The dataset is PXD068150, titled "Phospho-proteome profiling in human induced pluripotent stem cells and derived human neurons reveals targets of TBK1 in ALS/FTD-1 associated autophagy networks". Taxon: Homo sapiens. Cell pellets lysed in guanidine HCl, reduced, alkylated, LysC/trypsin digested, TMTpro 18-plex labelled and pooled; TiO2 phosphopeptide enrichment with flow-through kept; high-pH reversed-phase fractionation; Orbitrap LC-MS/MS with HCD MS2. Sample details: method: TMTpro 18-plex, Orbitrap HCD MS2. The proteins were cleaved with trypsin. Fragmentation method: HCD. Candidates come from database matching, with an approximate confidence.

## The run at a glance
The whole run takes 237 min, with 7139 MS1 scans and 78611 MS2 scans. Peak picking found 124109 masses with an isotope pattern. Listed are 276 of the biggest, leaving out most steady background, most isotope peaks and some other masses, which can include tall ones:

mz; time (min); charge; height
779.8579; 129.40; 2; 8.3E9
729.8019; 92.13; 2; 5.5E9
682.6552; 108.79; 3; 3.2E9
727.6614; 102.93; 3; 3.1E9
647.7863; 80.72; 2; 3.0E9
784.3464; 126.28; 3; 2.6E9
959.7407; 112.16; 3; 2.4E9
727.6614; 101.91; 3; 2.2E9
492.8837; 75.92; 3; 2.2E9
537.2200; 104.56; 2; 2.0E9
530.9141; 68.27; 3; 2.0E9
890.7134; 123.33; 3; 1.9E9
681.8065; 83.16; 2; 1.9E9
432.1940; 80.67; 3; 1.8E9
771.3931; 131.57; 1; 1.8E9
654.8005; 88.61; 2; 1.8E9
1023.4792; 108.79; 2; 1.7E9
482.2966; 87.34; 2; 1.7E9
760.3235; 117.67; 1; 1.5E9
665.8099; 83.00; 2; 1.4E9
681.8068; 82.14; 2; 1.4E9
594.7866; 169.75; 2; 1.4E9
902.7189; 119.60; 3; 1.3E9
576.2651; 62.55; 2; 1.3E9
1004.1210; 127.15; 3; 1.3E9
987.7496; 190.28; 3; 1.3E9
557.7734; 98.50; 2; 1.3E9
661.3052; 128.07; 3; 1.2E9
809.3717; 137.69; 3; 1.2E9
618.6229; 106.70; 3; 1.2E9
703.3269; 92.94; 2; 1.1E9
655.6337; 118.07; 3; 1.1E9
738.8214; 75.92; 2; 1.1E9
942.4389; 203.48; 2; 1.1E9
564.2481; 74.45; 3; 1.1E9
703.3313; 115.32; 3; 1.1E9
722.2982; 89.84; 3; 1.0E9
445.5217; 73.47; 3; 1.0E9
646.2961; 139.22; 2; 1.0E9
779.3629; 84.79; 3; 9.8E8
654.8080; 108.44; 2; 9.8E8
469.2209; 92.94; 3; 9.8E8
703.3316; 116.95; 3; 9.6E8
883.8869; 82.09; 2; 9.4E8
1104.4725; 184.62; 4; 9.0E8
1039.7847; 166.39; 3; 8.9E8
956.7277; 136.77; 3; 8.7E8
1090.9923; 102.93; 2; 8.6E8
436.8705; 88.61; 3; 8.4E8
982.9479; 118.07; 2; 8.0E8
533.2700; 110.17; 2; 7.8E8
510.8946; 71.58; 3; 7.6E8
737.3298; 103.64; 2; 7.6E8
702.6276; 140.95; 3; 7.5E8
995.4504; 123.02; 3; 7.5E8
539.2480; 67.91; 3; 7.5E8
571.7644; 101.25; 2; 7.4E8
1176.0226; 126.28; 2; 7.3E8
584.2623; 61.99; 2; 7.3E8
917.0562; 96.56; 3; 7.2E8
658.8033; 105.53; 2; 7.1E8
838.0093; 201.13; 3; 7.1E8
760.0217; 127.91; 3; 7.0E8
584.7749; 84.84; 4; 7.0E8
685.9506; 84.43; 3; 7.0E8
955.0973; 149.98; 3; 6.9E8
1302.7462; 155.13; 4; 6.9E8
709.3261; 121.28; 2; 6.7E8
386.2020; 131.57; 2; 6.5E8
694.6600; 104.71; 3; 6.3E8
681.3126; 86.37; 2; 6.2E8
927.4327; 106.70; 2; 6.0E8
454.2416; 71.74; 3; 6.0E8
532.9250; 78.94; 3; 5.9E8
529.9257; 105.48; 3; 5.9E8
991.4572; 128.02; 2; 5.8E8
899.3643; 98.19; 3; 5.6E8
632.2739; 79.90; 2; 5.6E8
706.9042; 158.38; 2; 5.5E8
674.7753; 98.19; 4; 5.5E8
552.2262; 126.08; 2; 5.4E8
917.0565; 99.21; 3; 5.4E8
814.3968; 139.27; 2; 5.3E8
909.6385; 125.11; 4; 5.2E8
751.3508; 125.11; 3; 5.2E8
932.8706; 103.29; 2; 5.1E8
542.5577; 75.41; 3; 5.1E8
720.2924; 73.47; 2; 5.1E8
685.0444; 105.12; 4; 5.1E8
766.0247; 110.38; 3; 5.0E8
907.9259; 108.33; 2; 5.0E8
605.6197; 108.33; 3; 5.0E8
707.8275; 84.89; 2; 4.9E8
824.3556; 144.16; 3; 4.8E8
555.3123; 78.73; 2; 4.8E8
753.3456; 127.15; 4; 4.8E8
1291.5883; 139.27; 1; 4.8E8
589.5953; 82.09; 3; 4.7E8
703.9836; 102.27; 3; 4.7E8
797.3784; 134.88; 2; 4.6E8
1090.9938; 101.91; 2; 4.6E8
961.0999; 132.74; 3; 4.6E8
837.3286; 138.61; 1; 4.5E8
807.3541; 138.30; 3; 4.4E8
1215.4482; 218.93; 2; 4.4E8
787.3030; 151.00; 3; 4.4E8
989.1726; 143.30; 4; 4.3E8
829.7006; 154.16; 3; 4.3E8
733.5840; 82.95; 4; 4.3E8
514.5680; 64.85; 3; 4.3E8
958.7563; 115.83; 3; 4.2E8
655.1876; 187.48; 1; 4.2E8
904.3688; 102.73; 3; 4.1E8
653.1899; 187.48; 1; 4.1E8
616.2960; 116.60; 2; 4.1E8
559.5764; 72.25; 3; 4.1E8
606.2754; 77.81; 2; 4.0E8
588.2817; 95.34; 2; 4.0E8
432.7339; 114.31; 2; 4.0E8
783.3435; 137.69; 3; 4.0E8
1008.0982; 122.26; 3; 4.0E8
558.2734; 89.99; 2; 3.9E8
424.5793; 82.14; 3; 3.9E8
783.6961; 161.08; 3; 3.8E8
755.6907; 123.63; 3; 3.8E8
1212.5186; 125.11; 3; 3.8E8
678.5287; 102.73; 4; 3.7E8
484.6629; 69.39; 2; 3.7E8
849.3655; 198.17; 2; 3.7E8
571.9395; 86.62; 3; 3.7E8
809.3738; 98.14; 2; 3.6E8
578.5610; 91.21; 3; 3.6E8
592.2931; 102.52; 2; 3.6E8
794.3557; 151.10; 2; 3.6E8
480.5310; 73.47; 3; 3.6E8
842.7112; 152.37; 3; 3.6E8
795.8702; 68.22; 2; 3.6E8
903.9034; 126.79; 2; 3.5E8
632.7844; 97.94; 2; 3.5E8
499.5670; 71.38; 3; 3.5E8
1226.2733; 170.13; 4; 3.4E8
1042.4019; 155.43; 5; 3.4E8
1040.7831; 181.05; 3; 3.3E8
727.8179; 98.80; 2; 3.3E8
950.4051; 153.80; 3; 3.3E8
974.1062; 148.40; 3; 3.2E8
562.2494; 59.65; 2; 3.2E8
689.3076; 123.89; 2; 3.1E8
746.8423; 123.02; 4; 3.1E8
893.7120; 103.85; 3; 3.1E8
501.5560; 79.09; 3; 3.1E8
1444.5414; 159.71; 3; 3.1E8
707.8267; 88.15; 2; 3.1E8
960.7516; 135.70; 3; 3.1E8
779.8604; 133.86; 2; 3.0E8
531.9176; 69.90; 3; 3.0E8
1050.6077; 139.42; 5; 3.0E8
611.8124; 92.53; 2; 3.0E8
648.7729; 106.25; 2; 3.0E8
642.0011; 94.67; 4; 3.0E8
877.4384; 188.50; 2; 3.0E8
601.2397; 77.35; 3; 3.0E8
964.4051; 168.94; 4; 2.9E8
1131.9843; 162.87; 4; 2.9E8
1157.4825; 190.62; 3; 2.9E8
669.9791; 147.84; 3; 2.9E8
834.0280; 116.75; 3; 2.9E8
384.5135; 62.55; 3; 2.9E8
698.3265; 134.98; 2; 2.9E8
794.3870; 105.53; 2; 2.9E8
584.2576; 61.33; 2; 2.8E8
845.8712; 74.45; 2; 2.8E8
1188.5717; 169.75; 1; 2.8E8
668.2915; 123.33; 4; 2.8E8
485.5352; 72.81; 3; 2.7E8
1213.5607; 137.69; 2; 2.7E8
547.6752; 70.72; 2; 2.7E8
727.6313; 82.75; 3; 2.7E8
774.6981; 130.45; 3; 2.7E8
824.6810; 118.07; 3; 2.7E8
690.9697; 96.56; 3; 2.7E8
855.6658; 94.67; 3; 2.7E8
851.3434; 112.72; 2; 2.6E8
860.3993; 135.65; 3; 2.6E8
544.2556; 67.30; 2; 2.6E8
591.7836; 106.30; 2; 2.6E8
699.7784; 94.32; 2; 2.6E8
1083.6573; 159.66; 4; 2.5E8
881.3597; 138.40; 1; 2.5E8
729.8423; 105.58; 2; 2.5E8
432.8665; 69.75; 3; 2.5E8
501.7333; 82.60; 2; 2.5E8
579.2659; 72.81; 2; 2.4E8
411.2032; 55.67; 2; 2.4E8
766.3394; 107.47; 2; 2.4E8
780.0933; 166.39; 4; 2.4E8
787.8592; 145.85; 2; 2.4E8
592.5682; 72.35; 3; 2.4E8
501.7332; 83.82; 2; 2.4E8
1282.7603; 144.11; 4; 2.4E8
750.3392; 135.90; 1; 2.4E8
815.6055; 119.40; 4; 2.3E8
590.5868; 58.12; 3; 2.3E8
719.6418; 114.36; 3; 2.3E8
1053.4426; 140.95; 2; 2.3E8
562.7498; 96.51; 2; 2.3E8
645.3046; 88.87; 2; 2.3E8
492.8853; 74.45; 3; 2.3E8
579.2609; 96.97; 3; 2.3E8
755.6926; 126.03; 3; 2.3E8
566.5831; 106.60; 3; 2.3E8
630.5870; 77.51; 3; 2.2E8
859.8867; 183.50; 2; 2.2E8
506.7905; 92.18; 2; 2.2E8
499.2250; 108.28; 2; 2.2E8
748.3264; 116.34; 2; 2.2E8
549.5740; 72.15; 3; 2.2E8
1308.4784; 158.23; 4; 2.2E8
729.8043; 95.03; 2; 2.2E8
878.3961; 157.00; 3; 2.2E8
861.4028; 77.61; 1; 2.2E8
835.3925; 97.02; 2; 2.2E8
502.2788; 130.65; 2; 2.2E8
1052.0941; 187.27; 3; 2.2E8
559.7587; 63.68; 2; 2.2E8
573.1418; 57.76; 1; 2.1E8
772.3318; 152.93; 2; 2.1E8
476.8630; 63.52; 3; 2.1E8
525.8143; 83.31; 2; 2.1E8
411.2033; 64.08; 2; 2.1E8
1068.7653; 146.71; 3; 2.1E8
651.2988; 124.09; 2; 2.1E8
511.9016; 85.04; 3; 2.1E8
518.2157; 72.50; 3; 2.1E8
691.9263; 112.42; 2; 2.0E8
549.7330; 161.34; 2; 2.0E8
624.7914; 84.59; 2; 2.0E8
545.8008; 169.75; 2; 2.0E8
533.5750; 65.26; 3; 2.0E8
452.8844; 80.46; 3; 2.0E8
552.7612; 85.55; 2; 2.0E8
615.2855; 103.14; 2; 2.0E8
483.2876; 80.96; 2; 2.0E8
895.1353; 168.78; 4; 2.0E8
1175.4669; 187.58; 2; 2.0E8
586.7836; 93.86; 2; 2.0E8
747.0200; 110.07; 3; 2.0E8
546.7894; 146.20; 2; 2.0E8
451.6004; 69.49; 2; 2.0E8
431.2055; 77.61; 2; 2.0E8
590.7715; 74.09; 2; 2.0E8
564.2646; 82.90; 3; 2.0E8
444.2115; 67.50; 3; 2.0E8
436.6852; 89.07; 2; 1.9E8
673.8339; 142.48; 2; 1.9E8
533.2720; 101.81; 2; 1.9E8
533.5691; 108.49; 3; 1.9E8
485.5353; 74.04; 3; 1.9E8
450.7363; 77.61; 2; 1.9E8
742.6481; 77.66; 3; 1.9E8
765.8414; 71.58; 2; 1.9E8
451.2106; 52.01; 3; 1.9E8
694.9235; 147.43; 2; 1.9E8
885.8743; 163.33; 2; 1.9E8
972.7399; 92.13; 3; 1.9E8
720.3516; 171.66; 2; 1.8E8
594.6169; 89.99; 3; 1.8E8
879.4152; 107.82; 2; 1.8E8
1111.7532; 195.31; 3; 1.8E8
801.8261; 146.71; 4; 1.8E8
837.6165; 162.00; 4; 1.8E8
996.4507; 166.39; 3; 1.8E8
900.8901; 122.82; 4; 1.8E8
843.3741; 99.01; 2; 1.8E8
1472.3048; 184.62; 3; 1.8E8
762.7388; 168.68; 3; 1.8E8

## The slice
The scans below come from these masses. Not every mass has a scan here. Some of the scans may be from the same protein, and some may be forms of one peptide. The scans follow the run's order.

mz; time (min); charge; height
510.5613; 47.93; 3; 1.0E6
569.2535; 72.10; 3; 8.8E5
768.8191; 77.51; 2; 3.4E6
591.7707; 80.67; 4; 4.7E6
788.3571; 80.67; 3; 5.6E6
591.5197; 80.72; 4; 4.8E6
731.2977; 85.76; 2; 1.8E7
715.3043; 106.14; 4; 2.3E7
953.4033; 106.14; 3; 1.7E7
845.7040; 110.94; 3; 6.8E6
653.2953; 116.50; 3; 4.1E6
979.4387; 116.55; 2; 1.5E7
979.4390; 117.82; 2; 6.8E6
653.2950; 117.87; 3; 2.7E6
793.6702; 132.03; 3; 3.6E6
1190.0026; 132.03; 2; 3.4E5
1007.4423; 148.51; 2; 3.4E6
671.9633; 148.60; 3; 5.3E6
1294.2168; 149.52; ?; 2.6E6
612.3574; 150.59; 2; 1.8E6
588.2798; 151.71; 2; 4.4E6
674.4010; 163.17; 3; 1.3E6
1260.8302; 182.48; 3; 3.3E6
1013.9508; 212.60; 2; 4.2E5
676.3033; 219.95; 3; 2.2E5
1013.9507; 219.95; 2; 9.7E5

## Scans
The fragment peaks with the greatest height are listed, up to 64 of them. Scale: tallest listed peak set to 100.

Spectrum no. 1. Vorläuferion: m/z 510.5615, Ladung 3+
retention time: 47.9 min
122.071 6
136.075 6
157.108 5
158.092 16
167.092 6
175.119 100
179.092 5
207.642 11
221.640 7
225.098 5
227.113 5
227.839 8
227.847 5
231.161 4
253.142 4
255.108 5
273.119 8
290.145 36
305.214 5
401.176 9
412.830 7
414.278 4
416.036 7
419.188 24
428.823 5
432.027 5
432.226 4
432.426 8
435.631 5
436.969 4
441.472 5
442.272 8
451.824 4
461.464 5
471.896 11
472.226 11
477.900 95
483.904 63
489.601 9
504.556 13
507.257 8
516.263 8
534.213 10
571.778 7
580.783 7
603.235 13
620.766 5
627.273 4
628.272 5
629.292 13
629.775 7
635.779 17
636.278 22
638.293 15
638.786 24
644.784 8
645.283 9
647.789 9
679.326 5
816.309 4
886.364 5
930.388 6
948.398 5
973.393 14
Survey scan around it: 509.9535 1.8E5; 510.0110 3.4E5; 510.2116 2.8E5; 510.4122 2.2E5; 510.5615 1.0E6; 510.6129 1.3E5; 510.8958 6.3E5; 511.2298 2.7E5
Marked peaks: 175.119 is y1, 290.145 is y2, 419.188 is y3, 534.213 is y4, 442.272 is b1, 221.640 is b1^2+, 620.766 is b8^2+, 157.108 is y1-18, 158.092 is y1-17, 273.119 is y2-17, 401.176 is y3-18, 603.235 is y5-98, 507.257 is b7-98^2+, 571.778 is b8-98^2+, 629.292 is b9-98^2+, 414.278 is a1, 477.900 is p-98^3+, 504.556 is p-18^3+, 305.214 is whole tag
Likeliest peptide: [TMTpro]-HSGSRS[Phospho]DEDR (60%); or [TMTpro]-HS[Phospho]GSRSDEDR (25%); or [TMTpro]-HSGS[Phospho]RSDEDR (10%)
Protein: Pre-mRNA-splicing factor CWC22 homolog (CWC22, Q9HCG8)

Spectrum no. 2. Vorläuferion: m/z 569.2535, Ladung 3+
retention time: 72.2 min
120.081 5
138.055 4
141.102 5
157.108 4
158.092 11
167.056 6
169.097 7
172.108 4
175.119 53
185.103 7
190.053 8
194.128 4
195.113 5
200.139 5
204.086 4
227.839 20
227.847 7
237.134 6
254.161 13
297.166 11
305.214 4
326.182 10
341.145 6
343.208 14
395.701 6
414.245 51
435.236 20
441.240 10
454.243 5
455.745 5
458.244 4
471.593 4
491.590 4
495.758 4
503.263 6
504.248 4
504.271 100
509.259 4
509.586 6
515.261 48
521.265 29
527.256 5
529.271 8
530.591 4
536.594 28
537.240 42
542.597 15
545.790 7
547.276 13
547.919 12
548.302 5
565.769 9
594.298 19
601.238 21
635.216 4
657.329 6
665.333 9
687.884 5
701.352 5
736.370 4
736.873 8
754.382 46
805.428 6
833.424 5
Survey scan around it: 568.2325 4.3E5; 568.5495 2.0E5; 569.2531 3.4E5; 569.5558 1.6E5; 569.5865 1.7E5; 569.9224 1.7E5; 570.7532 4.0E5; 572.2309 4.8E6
Marked peaks: 175.119 is y1, 343.208 is y3, 172.108 is y3^2+, 414.245 is y4, 529.271 is y5, 657.329 is y6, 754.382 is y7, 455.745 is y8^2+, 504.271 is y9^2+, 190.053 is b1, 157.108 is y1-18, 158.092 is y1-17, 326.182 is y3-17, 736.370 is y7-18, 495.758 is y9-17^2+, 545.790 is y10-98^2+, 601.238 is b5-98, 635.216 is b5-64, 536.594 is p-98^3+, 547.919 is p-64^3+, 141.102 is internal AP-28, 169.097 is internal AP, 254.161 is internal PR, 341.145 is internal PQD, 594.298 is internal PRPQD, 665.333 is internal PRPQDA
Likeliest peptide: [Acetyl]-M[Oxidation]DGRT[Phospho]PRPQDAPAR (99%)
Protein: Cordon-bleu protein-like 1 (COBLL1, Q53SF7)

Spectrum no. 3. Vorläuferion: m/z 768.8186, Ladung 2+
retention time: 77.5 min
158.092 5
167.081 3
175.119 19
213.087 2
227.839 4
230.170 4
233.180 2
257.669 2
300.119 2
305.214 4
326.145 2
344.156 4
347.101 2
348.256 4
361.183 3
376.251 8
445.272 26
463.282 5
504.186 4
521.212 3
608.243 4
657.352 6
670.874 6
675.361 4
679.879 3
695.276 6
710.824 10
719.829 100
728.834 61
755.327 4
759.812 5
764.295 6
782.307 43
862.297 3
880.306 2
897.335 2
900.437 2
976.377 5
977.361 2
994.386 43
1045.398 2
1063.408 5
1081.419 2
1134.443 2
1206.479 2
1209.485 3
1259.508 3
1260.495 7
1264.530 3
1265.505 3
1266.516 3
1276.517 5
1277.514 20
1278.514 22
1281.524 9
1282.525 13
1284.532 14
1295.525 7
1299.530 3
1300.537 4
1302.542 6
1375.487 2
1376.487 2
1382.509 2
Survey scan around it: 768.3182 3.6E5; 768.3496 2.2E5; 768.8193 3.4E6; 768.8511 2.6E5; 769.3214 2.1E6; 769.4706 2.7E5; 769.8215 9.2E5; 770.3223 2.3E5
Marked peaks: 175.119 is y1, 361.183 is y3, 521.212 is y4, 608.243 is y5, 695.276 is y6, 782.307 is y7, 897.335 is y8, 994.386 is y9, 376.251 is b1, 755.327 is b4, 158.092 is y1-17, 344.156 is y3-17, 504.186 is y4-17, 764.295 is y7-18, 880.306 is y8-17, 976.377 is y9-18, 977.361 is y9-17, 1063.408 is y10-98, 445.272 is b2-98, 657.352 is b4-98, 1264.530 is b10-98, 348.256 is a1, 719.829 is p-98^2+, 759.812 is p-18^2+, 213.087 is internal PD, 300.119 is internal PDS, 347.101 is internal C[Carbamidomethyl]GE, 305.214 is whole tag
Likeliest peptide: [TMTpro]-AS[Phospho]PDSSSC[Carbamidomethyl]GER (99%)
Protein: Leucine zipper putative tumor suppressor 2 (LZTS2, Q9BRK4)

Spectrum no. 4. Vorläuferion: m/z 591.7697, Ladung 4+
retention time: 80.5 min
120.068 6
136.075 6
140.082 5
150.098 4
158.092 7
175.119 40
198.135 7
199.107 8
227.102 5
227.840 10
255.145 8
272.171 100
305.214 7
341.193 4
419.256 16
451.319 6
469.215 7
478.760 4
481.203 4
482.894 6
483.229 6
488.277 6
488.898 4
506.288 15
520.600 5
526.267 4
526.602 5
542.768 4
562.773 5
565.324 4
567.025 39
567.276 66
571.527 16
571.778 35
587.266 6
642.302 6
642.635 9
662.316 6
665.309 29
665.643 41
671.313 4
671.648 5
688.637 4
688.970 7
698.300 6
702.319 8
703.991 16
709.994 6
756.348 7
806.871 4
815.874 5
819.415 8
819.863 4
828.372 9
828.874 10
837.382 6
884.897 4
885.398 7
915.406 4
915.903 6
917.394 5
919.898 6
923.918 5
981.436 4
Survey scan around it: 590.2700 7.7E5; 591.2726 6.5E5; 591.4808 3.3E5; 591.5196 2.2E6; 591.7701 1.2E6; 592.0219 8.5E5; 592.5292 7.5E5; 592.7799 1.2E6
Marked peaks: 175.119 is y1, 272.171 is y2, 419.256 is b1, 506.288 is b2, 819.415 is b5, 756.348 is b10^2+, 884.897 is b12^2+, 642.302 is b13^3+, 158.092 is y1-17, 255.145 is y2-17, 341.193 is y3-98, 923.918 is y15-98^2+, 488.277 is b2-18, 565.324 is a3, 567.025 is p-98^4+, 587.266 is p-17^4+, 136.075 is immonium Y, 305.214 is whole tag, 567.276 is p-98^4+ isotope, 642.635 is b13^3+ isotope, 885.398 is b12^2+ isotope
Likeliest peptide: [TMTpro]-NSSPEDRYEEQERS[Phospho]PR picked at isotope +1 (98%)
Protein: Pre-mRNA-splicing factor CWC22 homolog (CWC22, Q9HCG8)

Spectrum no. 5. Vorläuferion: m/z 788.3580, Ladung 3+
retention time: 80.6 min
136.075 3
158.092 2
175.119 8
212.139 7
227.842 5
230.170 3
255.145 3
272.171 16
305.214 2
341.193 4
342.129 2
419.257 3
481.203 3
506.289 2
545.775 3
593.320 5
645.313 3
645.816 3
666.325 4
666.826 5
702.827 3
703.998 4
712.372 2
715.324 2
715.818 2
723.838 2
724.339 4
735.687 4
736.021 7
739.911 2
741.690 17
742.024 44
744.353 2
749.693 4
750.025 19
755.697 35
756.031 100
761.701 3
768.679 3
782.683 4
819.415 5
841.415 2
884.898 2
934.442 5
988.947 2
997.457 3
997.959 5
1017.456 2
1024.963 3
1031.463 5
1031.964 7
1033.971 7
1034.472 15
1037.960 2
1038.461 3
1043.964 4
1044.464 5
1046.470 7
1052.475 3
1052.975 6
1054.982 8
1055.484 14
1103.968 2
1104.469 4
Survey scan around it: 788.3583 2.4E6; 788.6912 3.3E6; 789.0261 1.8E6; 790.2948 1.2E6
Marked peaks: 175.119 is y1, 272.171 is y2, 419.257 is b1, 506.289 is b2, 593.320 is b3, 819.415 is b5, 934.442 is b6, 545.775 is b7^2+, 884.898 is b12^2+, 158.092 is y1-17, 255.145 is y2-17, 341.193 is y3-98, 666.325 is y10-98^2+, 723.838 is y11-98^2+, 997.457 is b14-98^2+, 755.697 is p-98^3+, 782.683 is p-17^3+, 342.129 is internal PED, 136.075 is immonium Y, 305.214 is whole tag, 666.826 is y10-98^2+ isotope, 997.959 is b14-98^2+ isotope
Likeliest peptide: [TMTpro]-NSSPEDRYEEQERS[Phospho]PR (99%)
Protein: Pre-mRNA-splicing factor CWC22 homolog (CWC22, Q9HCG8)

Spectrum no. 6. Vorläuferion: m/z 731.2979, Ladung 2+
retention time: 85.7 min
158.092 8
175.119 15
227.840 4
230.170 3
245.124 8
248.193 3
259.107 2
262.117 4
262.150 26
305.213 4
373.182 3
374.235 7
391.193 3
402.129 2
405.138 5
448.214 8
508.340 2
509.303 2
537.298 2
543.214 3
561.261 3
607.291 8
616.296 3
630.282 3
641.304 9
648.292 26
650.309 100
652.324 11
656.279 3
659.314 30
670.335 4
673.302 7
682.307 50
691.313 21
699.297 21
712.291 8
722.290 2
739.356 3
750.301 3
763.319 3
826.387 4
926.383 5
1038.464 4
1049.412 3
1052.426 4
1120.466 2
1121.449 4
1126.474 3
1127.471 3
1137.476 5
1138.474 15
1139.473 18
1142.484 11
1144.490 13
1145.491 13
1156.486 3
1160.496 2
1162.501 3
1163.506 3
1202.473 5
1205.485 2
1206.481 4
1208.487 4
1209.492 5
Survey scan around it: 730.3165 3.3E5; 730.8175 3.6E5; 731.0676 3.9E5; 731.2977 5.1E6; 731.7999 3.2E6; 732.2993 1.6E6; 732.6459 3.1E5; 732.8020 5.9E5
Marked peaks: 175.119 is y1, 262.150 is y2, 391.193 is y3, 712.291 is y6, 750.301 is b3, 158.092 is y1-17, 245.124 is y2-17, 373.182 is y3-18, 561.261 is y5-64, 648.292 is y6-64, 763.319 is y7-64, 926.383 is y8-64, 537.298 is b2-98, 652.324 is b3-98, 739.356 is b4-98, 826.387 is b5-98, 682.307 is p-98^2+, 699.297 is p-64^2+, 722.290 is p-18^2+, 305.213 is whole tag
Likeliest peptide: [TMTpro]-S[Phospho]YDSSM[Oxidation]ESR (99%)
Protein: Pre-mRNA-splicing factor CWC22 homolog (CWC22, Q9HCG8)

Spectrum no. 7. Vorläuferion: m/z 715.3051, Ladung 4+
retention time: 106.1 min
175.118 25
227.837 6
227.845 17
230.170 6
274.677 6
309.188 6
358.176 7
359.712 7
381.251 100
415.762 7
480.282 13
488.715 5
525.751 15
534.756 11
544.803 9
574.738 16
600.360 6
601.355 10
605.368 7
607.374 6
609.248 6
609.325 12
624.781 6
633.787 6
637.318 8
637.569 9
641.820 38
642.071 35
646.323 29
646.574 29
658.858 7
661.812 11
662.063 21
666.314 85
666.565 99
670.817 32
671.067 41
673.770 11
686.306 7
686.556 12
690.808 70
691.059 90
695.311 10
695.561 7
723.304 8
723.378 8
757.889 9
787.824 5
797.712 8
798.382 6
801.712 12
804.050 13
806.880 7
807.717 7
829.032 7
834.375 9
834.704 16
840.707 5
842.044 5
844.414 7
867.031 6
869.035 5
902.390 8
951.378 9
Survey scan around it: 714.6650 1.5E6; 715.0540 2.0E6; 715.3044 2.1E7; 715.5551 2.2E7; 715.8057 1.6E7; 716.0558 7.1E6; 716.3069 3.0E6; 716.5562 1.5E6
Marked peaks: 175.118 is y1, 381.251 is y4^2+, 358.176 is b3^2+, 488.715 is b5^2+, 574.738 is b7^2+, 415.762 is y5-98^2+, 480.282 is y6-98^2+, 544.803 is y7-98^2+, 609.325 is y8-98^2+, 658.858 is y9-98^2+, 723.378 is y10-98^2+, 806.880 is y11-98^2+, 309.188 is b3-98^2+, 798.382 is b4-18, 359.712 is b4-98^2+, 525.751 is b7-98^2+, 673.770 is b9-98^2+, 723.304 is b10-98^2+, 787.824 is b11-98^2+, 690.808 is p-98^4+, 691.059 is p-98^4+ isotope
Likeliest peptide: [TMTpro]-S[Phospho]RSTC[Carbamidomethyl]GDS[Phospho]EVEEES[Phospho]PGK[TMTpro]R (50%); or [TMTpro]-SRS[Phospho]TC[Carbamidomethyl]GDS[Phospho]EVEEES[Phospho]PGK[TMTpro]R (45%)
Protein: Bromodomain-containing protein 1 (BRD1, O95696)

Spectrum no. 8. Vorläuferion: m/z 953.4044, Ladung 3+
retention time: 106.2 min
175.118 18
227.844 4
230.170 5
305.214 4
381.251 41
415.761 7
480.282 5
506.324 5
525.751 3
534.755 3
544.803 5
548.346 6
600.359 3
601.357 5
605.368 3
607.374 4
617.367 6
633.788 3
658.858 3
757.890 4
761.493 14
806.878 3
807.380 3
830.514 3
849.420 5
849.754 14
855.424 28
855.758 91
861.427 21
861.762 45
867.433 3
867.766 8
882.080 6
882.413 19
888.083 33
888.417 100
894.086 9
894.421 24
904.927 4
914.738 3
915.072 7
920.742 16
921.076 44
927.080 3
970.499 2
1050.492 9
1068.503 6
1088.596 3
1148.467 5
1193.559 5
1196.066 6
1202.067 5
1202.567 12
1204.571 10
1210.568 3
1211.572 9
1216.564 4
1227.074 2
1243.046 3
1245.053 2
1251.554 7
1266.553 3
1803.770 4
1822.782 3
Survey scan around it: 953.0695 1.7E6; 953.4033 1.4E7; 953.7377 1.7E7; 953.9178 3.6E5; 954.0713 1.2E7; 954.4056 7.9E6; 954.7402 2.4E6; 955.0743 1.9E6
Marked peaks: 175.118 is y1, 761.493 is y4, 381.251 is y4^2+, 548.346 is b2, 1148.467 is b7, 830.514 is y5-98, 415.761 is y5-98^2+, 480.282 is y6-98^2+, 1088.596 is y7-98, 544.803 is y7-98^2+, 658.858 is y9-98^2+, 806.878 is y11-98^2+, 617.367 is b3-98, 1050.492 is b7-98, 525.751 is b7-98^2+, 920.742 is p-98^3+, 305.214 is whole tag, 807.380 is y11-98^2+ isotope, 921.076 is p-98^3+ isotope
Likeliest peptide: [TMTpro]-SRS[Phospho]TC[Carbamidomethyl]GDS[Phospho]EVEEES[Phospho]PGK[TMTpro]R (80%); or [TMTpro]-SRST[Phospho]C[Carbamidomethyl]GDS[Phospho]EVEEES[Phospho]PGK[TMTpro]R (15%)
Protein: Bromodomain-containing protein 1 (BRD1, O95696)

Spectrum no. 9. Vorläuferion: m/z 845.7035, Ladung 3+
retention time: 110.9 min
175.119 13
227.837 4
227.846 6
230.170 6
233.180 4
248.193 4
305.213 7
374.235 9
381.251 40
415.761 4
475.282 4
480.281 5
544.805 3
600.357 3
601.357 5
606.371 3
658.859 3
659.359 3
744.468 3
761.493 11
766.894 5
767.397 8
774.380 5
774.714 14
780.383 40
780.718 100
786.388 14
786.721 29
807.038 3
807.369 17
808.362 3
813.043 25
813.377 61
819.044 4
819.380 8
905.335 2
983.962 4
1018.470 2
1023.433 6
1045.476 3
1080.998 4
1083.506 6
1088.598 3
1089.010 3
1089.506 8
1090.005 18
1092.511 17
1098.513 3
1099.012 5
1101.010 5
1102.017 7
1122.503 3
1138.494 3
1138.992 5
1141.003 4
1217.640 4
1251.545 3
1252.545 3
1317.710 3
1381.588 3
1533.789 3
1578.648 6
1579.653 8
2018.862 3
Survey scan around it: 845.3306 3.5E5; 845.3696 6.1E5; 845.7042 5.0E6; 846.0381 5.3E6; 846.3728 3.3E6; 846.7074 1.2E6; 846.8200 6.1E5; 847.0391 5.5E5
Marked peaks: 175.119 is y1, 761.493 is y4, 381.251 is y4^2+, 905.335 is b5, 744.468 is y4-17, 415.761 is y5-98^2+, 480.281 is y6-98^2+, 1088.598 is y7-98, 544.805 is y7-98^2+, 1217.640 is y8-98, 658.859 is y9-98^2+, 766.894 is y11-98^2+, 475.282 is b2-98, 807.369 is b5-98, 1023.433 is b7-98, 1122.503 is b8-98, 1251.545 is b9-98, 813.043 is p-98^3+, 305.213 is whole tag, 659.359 is y9-98^2+ isotope, 767.397 is y11-98^2+ isotope, 813.377 is p-98^3+ isotope, 1252.545 is b9-98 isotope
Likeliest peptide: [TMTpro]-S[Phospho]TC[Carbamidomethyl]GDSEVEEES[Phospho]PGK[TMTpro]R (85%); or [TMTpro]-ST[Phospho]C[Carbamidomethyl]GDSEVEEES[Phospho]PGK[TMTpro]R (10%)
Protein: Bromodomain-containing protein 1 (BRD1, O95696)

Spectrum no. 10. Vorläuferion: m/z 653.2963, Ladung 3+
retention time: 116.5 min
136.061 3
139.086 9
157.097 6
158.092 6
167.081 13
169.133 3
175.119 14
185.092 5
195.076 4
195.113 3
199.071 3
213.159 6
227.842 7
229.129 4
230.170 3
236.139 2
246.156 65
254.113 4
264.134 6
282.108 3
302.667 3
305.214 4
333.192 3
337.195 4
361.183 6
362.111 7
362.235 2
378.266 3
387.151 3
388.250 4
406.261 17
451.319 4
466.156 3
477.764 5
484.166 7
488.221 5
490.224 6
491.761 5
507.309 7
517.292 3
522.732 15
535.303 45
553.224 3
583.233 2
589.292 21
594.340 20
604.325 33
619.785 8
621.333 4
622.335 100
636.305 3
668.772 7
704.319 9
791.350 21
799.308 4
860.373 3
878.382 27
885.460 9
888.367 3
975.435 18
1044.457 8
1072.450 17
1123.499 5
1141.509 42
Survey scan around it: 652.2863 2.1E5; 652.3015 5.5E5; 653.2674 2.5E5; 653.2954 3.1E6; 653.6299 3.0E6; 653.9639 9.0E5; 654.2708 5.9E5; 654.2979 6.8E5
Marked peaks: 175.119 is y1, 246.156 is y2, 361.183 is y3, 490.224 is y4, 589.292 is y5, 704.319 is y6, 791.350 is y7, 878.382 is y8, 975.435 is y9, 488.221 is y9^2+, 668.772 is y12^2+, 406.261 is b1, 535.303 is b2, 622.335 is b3, 158.092 is y1-17, 229.129 is y2-17, 860.373 is y8-18, 1044.457 is y10-98, 522.732 is y10-98^2+, 1141.509 is y11-98, 619.785 is y12-98^2+, 517.292 is b2-18, 604.325 is b3-18, 885.460 is b6-98, 378.266 is a1, 507.309 is a2, 594.340 is a3, 157.097 is internal SP-28, 167.081 is internal SP-18, 185.092 is internal SP, 195.113 is internal PP, 362.111 is internal PPS[Phospho], 387.151 is internal PSSD, 305.214 is whole tag
Likeliest peptide: [TMTpro]-TESPPS[Phospho]PSSDVEDAR (99%)
Protein: Leucine zipper putative tumor suppressor 2 (LZTS2, Q9BRK4)

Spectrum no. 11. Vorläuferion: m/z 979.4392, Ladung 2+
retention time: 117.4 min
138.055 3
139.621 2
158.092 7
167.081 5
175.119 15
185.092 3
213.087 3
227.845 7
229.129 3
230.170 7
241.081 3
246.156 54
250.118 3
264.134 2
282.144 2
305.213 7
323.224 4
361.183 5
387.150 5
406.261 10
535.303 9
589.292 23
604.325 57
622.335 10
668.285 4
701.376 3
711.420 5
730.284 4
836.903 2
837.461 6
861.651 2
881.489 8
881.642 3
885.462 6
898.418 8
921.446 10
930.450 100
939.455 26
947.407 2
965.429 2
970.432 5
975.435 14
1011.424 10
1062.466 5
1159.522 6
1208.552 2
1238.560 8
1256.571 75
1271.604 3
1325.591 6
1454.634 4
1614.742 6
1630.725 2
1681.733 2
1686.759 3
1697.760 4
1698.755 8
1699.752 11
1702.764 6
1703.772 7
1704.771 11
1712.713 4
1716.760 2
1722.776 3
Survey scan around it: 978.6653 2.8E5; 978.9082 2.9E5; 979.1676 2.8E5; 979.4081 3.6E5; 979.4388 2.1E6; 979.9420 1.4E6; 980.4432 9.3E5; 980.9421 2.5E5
The same neutral mass as scan 10, in a different charge state. A modification may sit on another residue here, which would move the fragments between the two sites. Recurring here: that scan's b1, b2, y1, y2, y3, y5 and y9.
Marked peaks: 175.119 is y1, 246.156 is y2, 361.183 is y3, 589.292 is y5, 975.435 is y9, 1062.466 is y10, 1159.522 is y11, 1256.571 is y12, 406.261 is b1, 535.303 is b2, 1712.713 is b13, 158.092 is y1-17, 229.129 is y2-17, 1238.560 is y12-18, 1325.591 is y13-98, 1454.634 is y14-98, 604.325 is b3-98, 701.376 is b4-98, 885.462 is b6-98, 965.429 is b6-18, 1271.604 is b10-98, 1614.742 is b13-98, 930.450 is p-98^2+, 970.432 is p-18^2+, 167.081 is internal PS-18, 185.092 is internal PS, 264.134 is internal PPS-18, 282.144 is internal PPS, 387.150 is internal PSSD, 305.213 is whole tag
Likeliest peptide: [TMTpro]-TES[Phospho]PPSPSSDVEDAR (99%)
Protein: Leucine zipper putative tumor suppressor 2 (LZTS2, Q9BRK4)

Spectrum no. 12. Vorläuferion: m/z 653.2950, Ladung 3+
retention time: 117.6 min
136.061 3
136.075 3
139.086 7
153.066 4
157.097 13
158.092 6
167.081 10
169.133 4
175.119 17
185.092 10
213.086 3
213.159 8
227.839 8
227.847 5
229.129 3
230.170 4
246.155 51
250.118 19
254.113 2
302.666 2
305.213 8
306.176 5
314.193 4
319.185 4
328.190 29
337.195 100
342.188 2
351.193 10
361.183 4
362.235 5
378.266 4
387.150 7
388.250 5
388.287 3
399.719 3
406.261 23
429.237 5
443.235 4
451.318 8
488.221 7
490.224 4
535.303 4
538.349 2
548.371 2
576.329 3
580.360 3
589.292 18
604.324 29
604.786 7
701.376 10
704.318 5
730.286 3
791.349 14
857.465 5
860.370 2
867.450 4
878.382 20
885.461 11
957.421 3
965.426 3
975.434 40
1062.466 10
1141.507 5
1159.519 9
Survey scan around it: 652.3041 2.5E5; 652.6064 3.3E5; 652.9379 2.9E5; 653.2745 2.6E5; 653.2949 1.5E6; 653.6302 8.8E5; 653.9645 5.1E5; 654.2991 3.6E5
Same neutral mass as scan 11, at another charge and at about the same time. The peaks in common include scan 11's b2, y1, y2, y3, y5, y9, y10 and y11.
Marked peaks: 175.119 is y1, 246.155 is y2, 361.183 is y3, 490.224 is y4, 589.292 is y5, 704.318 is y6, 791.349 is y7, 878.382 is y8, 975.434 is y9, 488.221 is y9^2+, 1062.466 is y10, 1159.519 is y11, 406.261 is b1, 535.303 is b2, 158.092 is y1-17, 229.129 is y2-17, 860.370 is y8-18, 957.421 is y9-18, 1141.507 is y11-18, 604.324 is b3-98, 701.376 is b4-98, 885.461 is b6-98, 965.426 is b6-18, 378.266 is a1, 157.097 is internal PS-28, 167.081 is internal PS-18, 185.092 is internal PS, 387.150 is internal PSSD, 305.213 is whole tag
Likeliest peptide: [TMTpro]-TES[Phospho]PPSPSSDVEDAR (99%)
Protein: Leucine zipper putative tumor suppressor 2 (LZTS2, Q9BRK4)

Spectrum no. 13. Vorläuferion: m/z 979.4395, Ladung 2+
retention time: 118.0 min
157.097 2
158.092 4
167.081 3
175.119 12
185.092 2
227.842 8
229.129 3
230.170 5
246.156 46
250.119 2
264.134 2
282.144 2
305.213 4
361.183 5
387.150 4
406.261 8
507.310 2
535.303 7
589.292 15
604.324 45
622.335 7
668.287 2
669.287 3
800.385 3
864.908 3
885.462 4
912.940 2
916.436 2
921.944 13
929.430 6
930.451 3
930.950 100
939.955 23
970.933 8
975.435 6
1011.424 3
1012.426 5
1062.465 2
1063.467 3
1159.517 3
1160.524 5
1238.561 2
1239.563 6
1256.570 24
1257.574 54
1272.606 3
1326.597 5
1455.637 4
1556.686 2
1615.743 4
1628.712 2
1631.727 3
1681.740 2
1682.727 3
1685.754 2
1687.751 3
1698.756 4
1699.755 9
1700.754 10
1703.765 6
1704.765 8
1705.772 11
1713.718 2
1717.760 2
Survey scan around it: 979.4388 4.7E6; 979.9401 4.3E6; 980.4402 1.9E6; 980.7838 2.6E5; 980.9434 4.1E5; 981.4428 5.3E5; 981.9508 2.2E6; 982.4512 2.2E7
Same precursor as scan 11. The peaks in common include scan 11's y1, y2, y3, y5, y9, y10, y11 and y12.
Marked peaks: 175.119 is y1, 246.156 is y2, 361.183 is y3, 589.292 is y5, 975.435 is y9, 1062.465 is y10, 1159.517 is y11, 1256.570 is y12, 406.261 is b1, 535.303 is b2, 158.092 is y1-17, 229.129 is y2-17, 1238.561 is y12-18, 604.324 is b3-98, 885.462 is b6-98, 507.310 is a2, 930.451 is p-98^2+, 264.134 is internal PPS-18, 282.144 is internal PPS, 387.150 is internal PSSD, 305.213 is whole tag, 1063.467 is y10 isotope
Likeliest peptide: [TMTpro]-TES[Phospho]PPSPSSDVEDAR (99%)
Protein: Leucine zipper putative tumor suppressor 2 (LZTS2, Q9BRK4)

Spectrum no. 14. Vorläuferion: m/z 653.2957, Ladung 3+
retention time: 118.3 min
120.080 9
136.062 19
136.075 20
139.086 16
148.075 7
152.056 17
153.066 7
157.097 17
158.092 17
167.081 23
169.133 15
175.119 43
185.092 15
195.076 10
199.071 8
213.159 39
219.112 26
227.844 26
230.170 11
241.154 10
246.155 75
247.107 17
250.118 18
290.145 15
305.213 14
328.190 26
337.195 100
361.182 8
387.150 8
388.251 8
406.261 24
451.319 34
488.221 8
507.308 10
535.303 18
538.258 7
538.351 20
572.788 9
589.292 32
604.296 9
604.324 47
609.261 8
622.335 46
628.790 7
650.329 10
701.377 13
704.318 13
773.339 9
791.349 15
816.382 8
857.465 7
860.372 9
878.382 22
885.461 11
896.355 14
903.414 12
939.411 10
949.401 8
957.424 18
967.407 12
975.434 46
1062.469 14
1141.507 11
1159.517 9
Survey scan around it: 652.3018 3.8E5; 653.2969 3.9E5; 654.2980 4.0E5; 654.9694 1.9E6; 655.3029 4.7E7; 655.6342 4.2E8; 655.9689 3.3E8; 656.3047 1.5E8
The same neutral mass as scan 13, in a different charge state and at about the same time. Shared peaks include that scan's b2, y1, y2, y3, y5, y9, y10 and y11.
Marked peaks: 175.119 is y1, 246.155 is y2, 361.182 is y3, 589.292 is y5, 704.318 is y6, 791.349 is y7, 878.382 is y8, 975.434 is y9, 488.221 is y9^2+, 1062.469 is y10, 1159.517 is y11, 628.790 is y12^2+, 406.261 is b1, 535.303 is b2, 158.092 is y1-17, 773.339 is y7-18, 860.372 is y8-18, 957.424 is y9-18, 1141.507 is y11-18, 604.324 is b3-98, 701.377 is b4-98, 885.461 is b6-98, 507.308 is a2, 157.097 is internal PS-28, 167.081 is internal PS-18, 185.092 is internal PS, 387.150 is internal PSSD, 305.213 is whole tag
Likeliest peptide: [TMTpro]-TES[Phospho]PPSPSSDVEDAR (80%); or [TMTpro]-TESPPS[Phospho]PSSDVEDAR (15%)
Protein: Leucine zipper putative tumor suppressor 2 (LZTS2, Q9BRK4)

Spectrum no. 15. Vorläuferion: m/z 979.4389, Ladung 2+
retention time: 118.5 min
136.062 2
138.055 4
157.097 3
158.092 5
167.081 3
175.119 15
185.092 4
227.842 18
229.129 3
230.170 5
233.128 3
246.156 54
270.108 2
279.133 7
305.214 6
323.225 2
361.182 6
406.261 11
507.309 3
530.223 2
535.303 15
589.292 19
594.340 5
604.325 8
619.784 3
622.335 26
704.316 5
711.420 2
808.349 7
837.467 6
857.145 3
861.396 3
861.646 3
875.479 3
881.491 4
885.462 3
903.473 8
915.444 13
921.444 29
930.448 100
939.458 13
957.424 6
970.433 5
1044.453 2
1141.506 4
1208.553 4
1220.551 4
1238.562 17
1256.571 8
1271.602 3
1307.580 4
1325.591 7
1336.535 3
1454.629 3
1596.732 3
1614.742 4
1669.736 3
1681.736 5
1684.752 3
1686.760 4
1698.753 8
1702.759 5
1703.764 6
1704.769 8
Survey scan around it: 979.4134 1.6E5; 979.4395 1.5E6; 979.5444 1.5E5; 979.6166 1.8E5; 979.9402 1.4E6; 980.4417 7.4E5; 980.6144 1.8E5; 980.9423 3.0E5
Marked peaks: 175.119 is y1, 246.156 is y2, 361.182 is y3, 589.292 is y5, 704.316 is y6, 1336.535 is y12, 406.261 is b1, 535.303 is b2, 622.335 is b3, 903.473 is b6, 158.092 is y1-17, 229.129 is y2-17, 957.424 is y9-98, 1044.453 is y10-98, 1141.506 is y11-98, 1238.562 is y12-98, 619.784 is y12-98^2+, 1325.591 is y13-98, 1454.629 is y14-98, 604.325 is b3-18, 885.462 is b6-18, 1271.602 is b10-98, 1614.742 is b13-98, 507.309 is a2, 594.340 is a3, 875.479 is a6, 930.448 is p-98^2+, 970.433 is p-18^2+, 157.097 is internal SP-28, 167.081 is internal SP-18, 185.092 is internal SP, 305.214 is whole tag
Likeliest peptide: [TMTpro]-TESPPSPS[Phospho]SDVEDAR (50%); or [TMTpro]-TESPPSPSS[Phospho]DVEDAR (45%)
Protein: Leucine zipper putative tumor suppressor 2 (LZTS2, Q9BRK4)

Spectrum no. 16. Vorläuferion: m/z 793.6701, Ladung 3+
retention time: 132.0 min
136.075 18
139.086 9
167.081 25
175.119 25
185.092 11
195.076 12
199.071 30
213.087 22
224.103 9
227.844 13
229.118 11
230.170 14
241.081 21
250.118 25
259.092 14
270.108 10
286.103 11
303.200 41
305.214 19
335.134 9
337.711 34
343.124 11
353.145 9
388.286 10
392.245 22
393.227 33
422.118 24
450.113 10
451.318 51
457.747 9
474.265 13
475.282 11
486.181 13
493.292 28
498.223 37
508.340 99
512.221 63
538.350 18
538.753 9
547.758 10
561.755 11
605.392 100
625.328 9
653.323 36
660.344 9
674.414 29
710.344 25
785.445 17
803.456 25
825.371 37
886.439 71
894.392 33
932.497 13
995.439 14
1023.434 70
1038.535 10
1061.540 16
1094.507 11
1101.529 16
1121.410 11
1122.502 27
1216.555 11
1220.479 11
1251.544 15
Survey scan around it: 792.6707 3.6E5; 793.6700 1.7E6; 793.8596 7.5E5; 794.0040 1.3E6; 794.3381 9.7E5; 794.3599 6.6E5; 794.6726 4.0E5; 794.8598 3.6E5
Marked peaks: 451.318 is y1, 508.340 is y2, 605.392 is y3, 303.200 is y3^2+, 392.245 is b1, 493.292 is b2, 653.323 is b3, 710.344 is b4, 825.371 is b5, 1121.410 is b7, 1220.479 is b8, 674.414 is y4-98, 337.711 is y4-98^2+, 803.456 is y5-98, 932.497 is y6-98, 1061.540 is y7-98, 475.282 is b2-18, 894.392 is b6-98, 1023.434 is b7-98, 1122.502 is b8-98, 1251.544 is b9-98, 625.328 is a3, 229.118 is internal EV, 241.081 is internal EE-18, 259.092 is internal EE, 305.214 is whole tag
Likeliest peptide: [TMTpro]-STC[Carbamidomethyl]GDS[Phospho]EVEEES[Phospho]PGK[TMTpro] (99%)
Protein: Bromodomain-containing protein 1 (BRD1, O95696)

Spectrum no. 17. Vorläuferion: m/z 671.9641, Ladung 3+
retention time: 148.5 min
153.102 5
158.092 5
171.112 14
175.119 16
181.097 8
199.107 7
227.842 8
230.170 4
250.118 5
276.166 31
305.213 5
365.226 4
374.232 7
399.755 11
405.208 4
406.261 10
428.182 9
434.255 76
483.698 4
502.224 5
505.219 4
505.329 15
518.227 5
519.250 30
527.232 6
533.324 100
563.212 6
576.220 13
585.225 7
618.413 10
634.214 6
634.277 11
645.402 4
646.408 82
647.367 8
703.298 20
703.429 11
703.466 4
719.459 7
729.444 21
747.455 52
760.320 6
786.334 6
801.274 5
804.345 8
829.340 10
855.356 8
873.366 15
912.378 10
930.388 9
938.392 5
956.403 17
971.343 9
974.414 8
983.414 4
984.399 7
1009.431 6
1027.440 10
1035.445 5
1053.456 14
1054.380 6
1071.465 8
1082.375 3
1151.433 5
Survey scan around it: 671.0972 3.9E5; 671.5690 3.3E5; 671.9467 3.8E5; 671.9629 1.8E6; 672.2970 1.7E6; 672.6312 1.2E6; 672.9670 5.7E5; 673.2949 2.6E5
Marked peaks: 175.119 is y1, 276.166 is y2, 405.208 is y3, 519.250 is y4, 634.277 is y5, 801.274 is y6, 634.214 is y10^2+, 434.255 is b1, 533.324 is b2, 646.408 is b3, 747.455 is b4, 158.092 is y1-17, 502.224 is y4-17, 703.298 is y6-98, 804.345 is y7-98, 971.343 is y8-98, 585.225 is y10-98^2+, 729.444 is b4-18, 406.261 is a1, 505.329 is a2, 618.413 is a3, 719.459 is a4, 171.112 is internal TP-28, 181.097 is internal TP-18, 199.107 is internal TP, 305.213 is whole tag
Likeliest peptide: [TMTpro]-EVLTPTS[Phospho]TS[Phospho]DNETR (85%); or [TMTpro]-EVLTPT[Phospho]STS[Phospho]DNETR (10%)
Protein: Ubiquitin carboxyl-terminal hydrolase 34 (USP34, Q70CQ2)

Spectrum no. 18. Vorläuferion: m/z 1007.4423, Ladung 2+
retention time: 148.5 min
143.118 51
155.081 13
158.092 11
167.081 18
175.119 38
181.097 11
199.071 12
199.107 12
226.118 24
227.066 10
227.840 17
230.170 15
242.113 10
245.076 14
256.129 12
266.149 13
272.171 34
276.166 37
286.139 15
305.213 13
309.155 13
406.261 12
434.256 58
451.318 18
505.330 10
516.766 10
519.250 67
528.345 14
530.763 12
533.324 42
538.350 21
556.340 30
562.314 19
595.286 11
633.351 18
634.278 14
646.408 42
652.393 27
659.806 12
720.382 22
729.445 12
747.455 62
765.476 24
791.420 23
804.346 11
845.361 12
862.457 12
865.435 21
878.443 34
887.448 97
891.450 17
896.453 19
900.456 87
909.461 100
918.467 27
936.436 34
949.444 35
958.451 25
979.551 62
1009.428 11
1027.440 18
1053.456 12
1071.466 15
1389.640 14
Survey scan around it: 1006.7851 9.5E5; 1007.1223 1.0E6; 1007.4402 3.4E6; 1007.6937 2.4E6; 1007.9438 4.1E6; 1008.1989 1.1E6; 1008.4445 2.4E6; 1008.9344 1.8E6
Marked peaks: 175.119 is y1, 276.166 is y2, 519.250 is y4, 634.278 is y5, 434.256 is b1, 533.324 is b2, 646.408 is b3, 747.455 is b4, 158.092 is y1-17, 804.346 is y7-98, 729.445 is b4-18, 406.261 is a1, 505.330 is a2, 958.451 is p-98^2+, 305.213 is whole tag
Likeliest peptide: [TMTpro]-EVLTPTS[Phospho]TS[Phospho]DNETR (45%); or [TMTpro]-EVLTPTS[Phospho]T[Phospho]SDNETR (20%); or [TMTpro]-EVLTPT[Phospho]STS[Phospho]DNETR (20%); or [TMTpro]-EVLTPT[Phospho]ST[Phospho]SDNETR (10%)
Protein: Ubiquitin carboxyl-terminal hydrolase 34 (USP34, Q70CQ2)

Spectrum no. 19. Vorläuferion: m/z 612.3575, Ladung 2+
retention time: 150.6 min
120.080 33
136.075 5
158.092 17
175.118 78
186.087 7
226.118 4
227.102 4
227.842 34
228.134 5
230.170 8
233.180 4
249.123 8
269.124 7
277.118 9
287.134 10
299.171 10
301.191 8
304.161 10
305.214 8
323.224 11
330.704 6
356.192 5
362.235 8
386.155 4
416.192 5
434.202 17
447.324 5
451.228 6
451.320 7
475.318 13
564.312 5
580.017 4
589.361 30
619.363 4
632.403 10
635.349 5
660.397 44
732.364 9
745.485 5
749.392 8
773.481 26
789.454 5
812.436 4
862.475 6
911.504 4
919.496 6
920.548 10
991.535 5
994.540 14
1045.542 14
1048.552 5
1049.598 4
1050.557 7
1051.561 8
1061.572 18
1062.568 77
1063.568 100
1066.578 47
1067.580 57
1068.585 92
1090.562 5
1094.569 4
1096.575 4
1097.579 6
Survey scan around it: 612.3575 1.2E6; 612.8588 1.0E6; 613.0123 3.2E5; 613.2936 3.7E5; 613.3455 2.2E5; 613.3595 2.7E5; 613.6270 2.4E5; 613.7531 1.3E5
Marked peaks: 175.118 is y1, 304.161 is y2, 451.228 is y3, 564.312 is y4, 635.349 is y5, 749.392 is y6, 862.475 is y7, 362.235 is b1, 475.318 is b2, 589.361 is b3, 660.397 is b4, 773.481 is b5, 920.548 is b6, 1049.598 is b7, 158.092 is y1-17, 287.134 is y2-17, 434.202 is y3-17, 732.364 is y6-17, 447.324 is a2, 632.403 is a4, 745.485 is a5, 299.171 is internal INA, 120.080 is immonium F, 305.214 is whole tag
Likeliest peptide: [TMTpro]-GINAIFER (99%)
Protein: Pre-mRNA-splicing factor CWC22 homolog (CWC22, Q9HCG8)

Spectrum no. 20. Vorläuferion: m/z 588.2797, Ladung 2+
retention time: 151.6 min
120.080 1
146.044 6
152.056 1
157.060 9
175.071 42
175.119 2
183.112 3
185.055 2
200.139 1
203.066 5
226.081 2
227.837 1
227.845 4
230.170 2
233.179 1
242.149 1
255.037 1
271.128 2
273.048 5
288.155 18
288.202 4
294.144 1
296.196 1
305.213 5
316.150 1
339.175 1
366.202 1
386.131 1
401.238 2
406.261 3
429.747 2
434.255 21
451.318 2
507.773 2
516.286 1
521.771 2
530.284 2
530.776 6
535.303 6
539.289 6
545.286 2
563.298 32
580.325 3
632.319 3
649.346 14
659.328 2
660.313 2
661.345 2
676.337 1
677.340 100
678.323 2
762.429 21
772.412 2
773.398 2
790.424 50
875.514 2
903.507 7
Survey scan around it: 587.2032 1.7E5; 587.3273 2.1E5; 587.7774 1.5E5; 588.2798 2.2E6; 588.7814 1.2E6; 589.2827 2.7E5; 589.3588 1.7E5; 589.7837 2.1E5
Marked peaks: 273.048 is y2, 386.131 is y3, 434.255 is b1, 563.298 is b2, 677.340 is b3, 790.424 is b4, 903.507 is b5, 175.071 is y2-98, 255.037 is y2-18, 288.155 is y3-98, 401.238 is y4-98, 545.286 is b2-18, 659.328 is b3-18, 660.313 is b3-17, 772.412 is b4-18, 773.398 is b4-17, 406.261 is a1, 535.303 is a2, 649.346 is a3, 762.429 is a4, 875.514 is a5, 539.289 is p-98^2+, 305.213 is whole tag
Likeliest peptide: [TMTpro]-EENLIS[Phospho]S (30%); or [TMTpro]-EENLLS[Phospho]S (30%); or [TMTpro]-EENILS[Phospho]S (30%)
Protein: Eukaryotic translation initiation factor 4E transporter (EIF4ENIF1, Q9NRA8) (or a close relative)

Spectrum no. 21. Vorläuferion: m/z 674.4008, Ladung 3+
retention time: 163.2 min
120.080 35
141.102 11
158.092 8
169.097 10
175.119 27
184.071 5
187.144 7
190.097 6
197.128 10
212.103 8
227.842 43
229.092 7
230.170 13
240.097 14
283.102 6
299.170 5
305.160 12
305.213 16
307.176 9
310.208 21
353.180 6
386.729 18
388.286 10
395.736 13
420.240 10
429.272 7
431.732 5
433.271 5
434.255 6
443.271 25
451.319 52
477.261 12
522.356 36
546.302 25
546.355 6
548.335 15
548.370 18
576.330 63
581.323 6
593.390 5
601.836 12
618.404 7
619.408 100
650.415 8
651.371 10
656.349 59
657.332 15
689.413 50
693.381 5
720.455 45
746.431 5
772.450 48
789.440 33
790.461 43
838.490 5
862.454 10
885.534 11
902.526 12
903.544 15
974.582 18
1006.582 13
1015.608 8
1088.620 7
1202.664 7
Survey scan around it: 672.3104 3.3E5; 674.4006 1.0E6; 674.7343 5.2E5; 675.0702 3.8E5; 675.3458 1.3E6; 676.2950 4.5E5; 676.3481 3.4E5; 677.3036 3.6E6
Marked peaks: 451.319 is y1, 522.356 is y2, 619.408 is y3, 310.208 is y3^2+, 720.455 is y4, 420.240 is b1, 477.261 is b2, 576.330 is b3, 689.413 is b4, 790.461 is b5, 903.544 is b6, 974.582 is b7, 1088.620 is b8, 1202.664 is b9, 772.450 is b5-18, 885.534 is b6-18, 548.335 is a3, 141.102 is internal PA-28, 169.097 is internal PA, 229.092 is internal NN, 299.170 is internal LAN, 305.213 is whole tag
Likeliest peptide: [TMTpro]-DGVLTLANNVTPAK[TMTpro] (99%)
Protein: Microtubule-associated protein 4 (MAP4, P27816)

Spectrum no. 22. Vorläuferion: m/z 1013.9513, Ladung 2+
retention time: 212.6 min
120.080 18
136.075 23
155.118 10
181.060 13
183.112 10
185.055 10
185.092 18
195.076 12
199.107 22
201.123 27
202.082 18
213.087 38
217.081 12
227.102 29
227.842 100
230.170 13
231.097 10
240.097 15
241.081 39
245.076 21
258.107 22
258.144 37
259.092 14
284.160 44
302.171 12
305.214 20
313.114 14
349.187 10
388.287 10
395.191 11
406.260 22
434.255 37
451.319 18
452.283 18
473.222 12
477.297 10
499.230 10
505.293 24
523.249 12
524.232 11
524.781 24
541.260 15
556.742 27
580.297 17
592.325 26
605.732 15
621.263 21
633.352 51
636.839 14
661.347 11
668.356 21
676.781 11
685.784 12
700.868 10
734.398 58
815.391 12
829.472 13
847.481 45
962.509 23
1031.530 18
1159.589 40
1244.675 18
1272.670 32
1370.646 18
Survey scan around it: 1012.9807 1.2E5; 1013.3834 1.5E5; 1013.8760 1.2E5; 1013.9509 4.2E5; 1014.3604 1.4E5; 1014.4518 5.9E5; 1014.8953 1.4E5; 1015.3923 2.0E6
Marked peaks: 434.255 is b1, 505.293 is b2, 633.352 is b3, 734.398 is b4, 847.481 is b5, 962.509 is b6, 1370.646 is b9, 201.123 is y2-98, 302.171 is y3-98, 829.472 is b5-18, 1031.530 is b7-98, 1159.589 is b8-98, 1272.670 is b9-98, 406.260 is a1, 477.297 is a2, 305.214 is whole tag
Likeliest peptide: [TMTpro]-EAQTLDS[Phospho]QIQETS[Phospho]I (75%); or [TMTpro]-EAQTLDS[Phospho]QIQET[Phospho]SI (25%)
Protein: Microtubule-associated protein 4 (MAP4, P27816)

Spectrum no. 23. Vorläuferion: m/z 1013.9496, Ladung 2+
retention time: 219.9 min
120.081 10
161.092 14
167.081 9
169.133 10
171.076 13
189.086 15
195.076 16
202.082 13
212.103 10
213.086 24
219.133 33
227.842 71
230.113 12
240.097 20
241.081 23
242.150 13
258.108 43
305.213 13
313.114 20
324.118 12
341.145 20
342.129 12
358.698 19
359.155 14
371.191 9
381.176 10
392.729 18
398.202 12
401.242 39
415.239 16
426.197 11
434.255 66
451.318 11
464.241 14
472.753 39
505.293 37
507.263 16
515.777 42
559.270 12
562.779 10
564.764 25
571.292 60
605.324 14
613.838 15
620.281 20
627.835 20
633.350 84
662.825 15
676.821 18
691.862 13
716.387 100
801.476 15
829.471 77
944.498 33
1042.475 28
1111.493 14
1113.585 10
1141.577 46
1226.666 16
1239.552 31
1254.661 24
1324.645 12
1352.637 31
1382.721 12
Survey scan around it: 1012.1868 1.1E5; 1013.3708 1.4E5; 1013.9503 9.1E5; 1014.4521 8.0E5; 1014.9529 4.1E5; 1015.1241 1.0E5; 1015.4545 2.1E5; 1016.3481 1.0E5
Marked peaks: 219.133 is y2, 434.255 is b1, 505.293 is b2, 633.350 is b3, 1042.475 is b6, 559.270 is y5-18, 716.387 is b4-98, 829.471 is b5-98, 944.498 is b6-98, 1111.493 is b7-98, 1239.552 is b8-98, 1352.637 is b9-98, 341.145 is internal QET-18, 359.155 is internal QET, 371.191 is internal IQE, 305.213 is whole tag
Likeliest peptide: [TMTpro]-EAQT[Phospho]LDS[Phospho]QIQETSI (99%)
Protein: Microtubule-associated protein 4 (MAP4, P27816)

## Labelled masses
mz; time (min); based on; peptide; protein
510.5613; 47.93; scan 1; [TMTpro]-HSGSRS[Phospho]DEDR (site uncertain); CWC22
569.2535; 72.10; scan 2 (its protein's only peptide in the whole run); [Acetyl]-M[Oxidation]DGRT[Phospho]PRPQDAPAR; COBLL1 (rests on one peptide)
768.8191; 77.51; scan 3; [TMTpro]-AS[Phospho]PDSSSC[Carbamidomethyl]GER; LZTS2
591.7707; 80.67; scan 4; [TMTpro]-NSSPEDRYEEQERS[Phospho]PR picked at isotope +1; CWC22
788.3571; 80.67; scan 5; [TMTpro]-NSSPEDRYEEQERS[Phospho]PR; CWC22
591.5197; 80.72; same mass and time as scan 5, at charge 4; [TMTpro]-NSSPEDRYEEQERS[Phospho]PR; CWC22
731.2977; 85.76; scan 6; [TMTpro]-S[Phospho]YDSSM[Oxidation]ESR; CWC22
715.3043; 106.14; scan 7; [TMTpro]-S[Phospho]RSTC[Carbamidomethyl]GDS[Phospho]EVEEES[Phospho]PGK[TMTpro]R (site uncertain); BRD1
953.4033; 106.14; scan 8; [TMTpro]-SRS[Phospho]TC[Carbamidomethyl]GDS[Phospho]EVEEES[Phospho]PGK[TMTpro]R (site uncertain); BRD1
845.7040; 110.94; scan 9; [TMTpro]-S[Phospho]TC[Carbamidomethyl]GDSEVEEES[Phospho]PGK[TMTpro]R (site uncertain); BRD1
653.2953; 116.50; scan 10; [TMTpro]-TESPPS[Phospho]PSSDVEDAR; LZTS2
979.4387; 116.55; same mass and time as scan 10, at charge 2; [TMTpro]-TESPPS[Phospho]PSSDVEDAR; LZTS2
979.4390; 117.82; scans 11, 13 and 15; [TMTpro]-TES[Phospho]PPSPSSDVEDAR; LZTS2
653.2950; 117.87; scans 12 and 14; [TMTpro]-TES[Phospho]PPSPSSDVEDAR; LZTS2
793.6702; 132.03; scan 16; [TMTpro]-STC[Carbamidomethyl]GDS[Phospho]EVEEES[Phospho]PGK[TMTpro]; BRD1
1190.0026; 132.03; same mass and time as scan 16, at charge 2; [TMTpro]-STC[Carbamidomethyl]GDS[Phospho]EVEEES[Phospho]PGK[TMTpro]; BRD1
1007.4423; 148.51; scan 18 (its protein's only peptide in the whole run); [TMTpro]-EVLTPTS[Phospho]TS[Phospho]DNETR (site uncertain); USP34 (rests on one peptide)
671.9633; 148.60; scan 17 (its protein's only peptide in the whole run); [TMTpro]-EVLTPTS[Phospho]TS[Phospho]DNETR (site uncertain); USP34 (rests on one peptide)
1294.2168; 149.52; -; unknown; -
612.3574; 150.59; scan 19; [TMTpro]-GINAIFER; CWC22
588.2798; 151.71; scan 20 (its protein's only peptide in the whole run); [TMTpro]-EENLIS[Phospho]S (I or L uncertain); EIF4ENIF1 (or a close relative) (rests on one peptide)
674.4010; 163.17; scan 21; [TMTpro]-DGVLTLANNVTPAK[TMTpro]; MAP4
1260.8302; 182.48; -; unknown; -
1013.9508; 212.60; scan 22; [TMTpro]-EAQTLDS[Phospho]QIQETS[Phospho]I (site uncertain); MAP4
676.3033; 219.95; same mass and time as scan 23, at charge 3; [TMTpro]-EAQT[Phospho]LDS[Phospho]QIQETSI; MAP4
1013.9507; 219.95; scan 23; [TMTpro]-EAQT[Phospho]LDS[Phospho]QIQETSI; MAP4

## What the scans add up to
- Scans 1, 4, 5, 6 and 19: 4 peptides of Pre-mRNA-splicing factor CWC22 homolog (CWC22, Q9HCG8). These scans cover residues 26-41, 61-69, 311-318 and 861-870 of its 908 residues.
- Scans 3, 10, 11, 12, 13, 14 and 15: 2 peptides of Leucine zipper putative tumor suppressor 2 (LZTS2, Q9BRK4). These scans cover residues 97-111 and 300-310 of its 669 residues.
- Scans 7, 8, 9 and 16: 3 peptides of Bromodomain-containing protein 1 (BRD1, O95696). These scans cover residues 801-818 of its 1058 residues.
- Scans 21, 22 and 23: 2 peptides of Microtubule-associated protein 4 (MAP4, P27816). These scans cover residues 561-574 and 1139-1152 of its 1152 residues.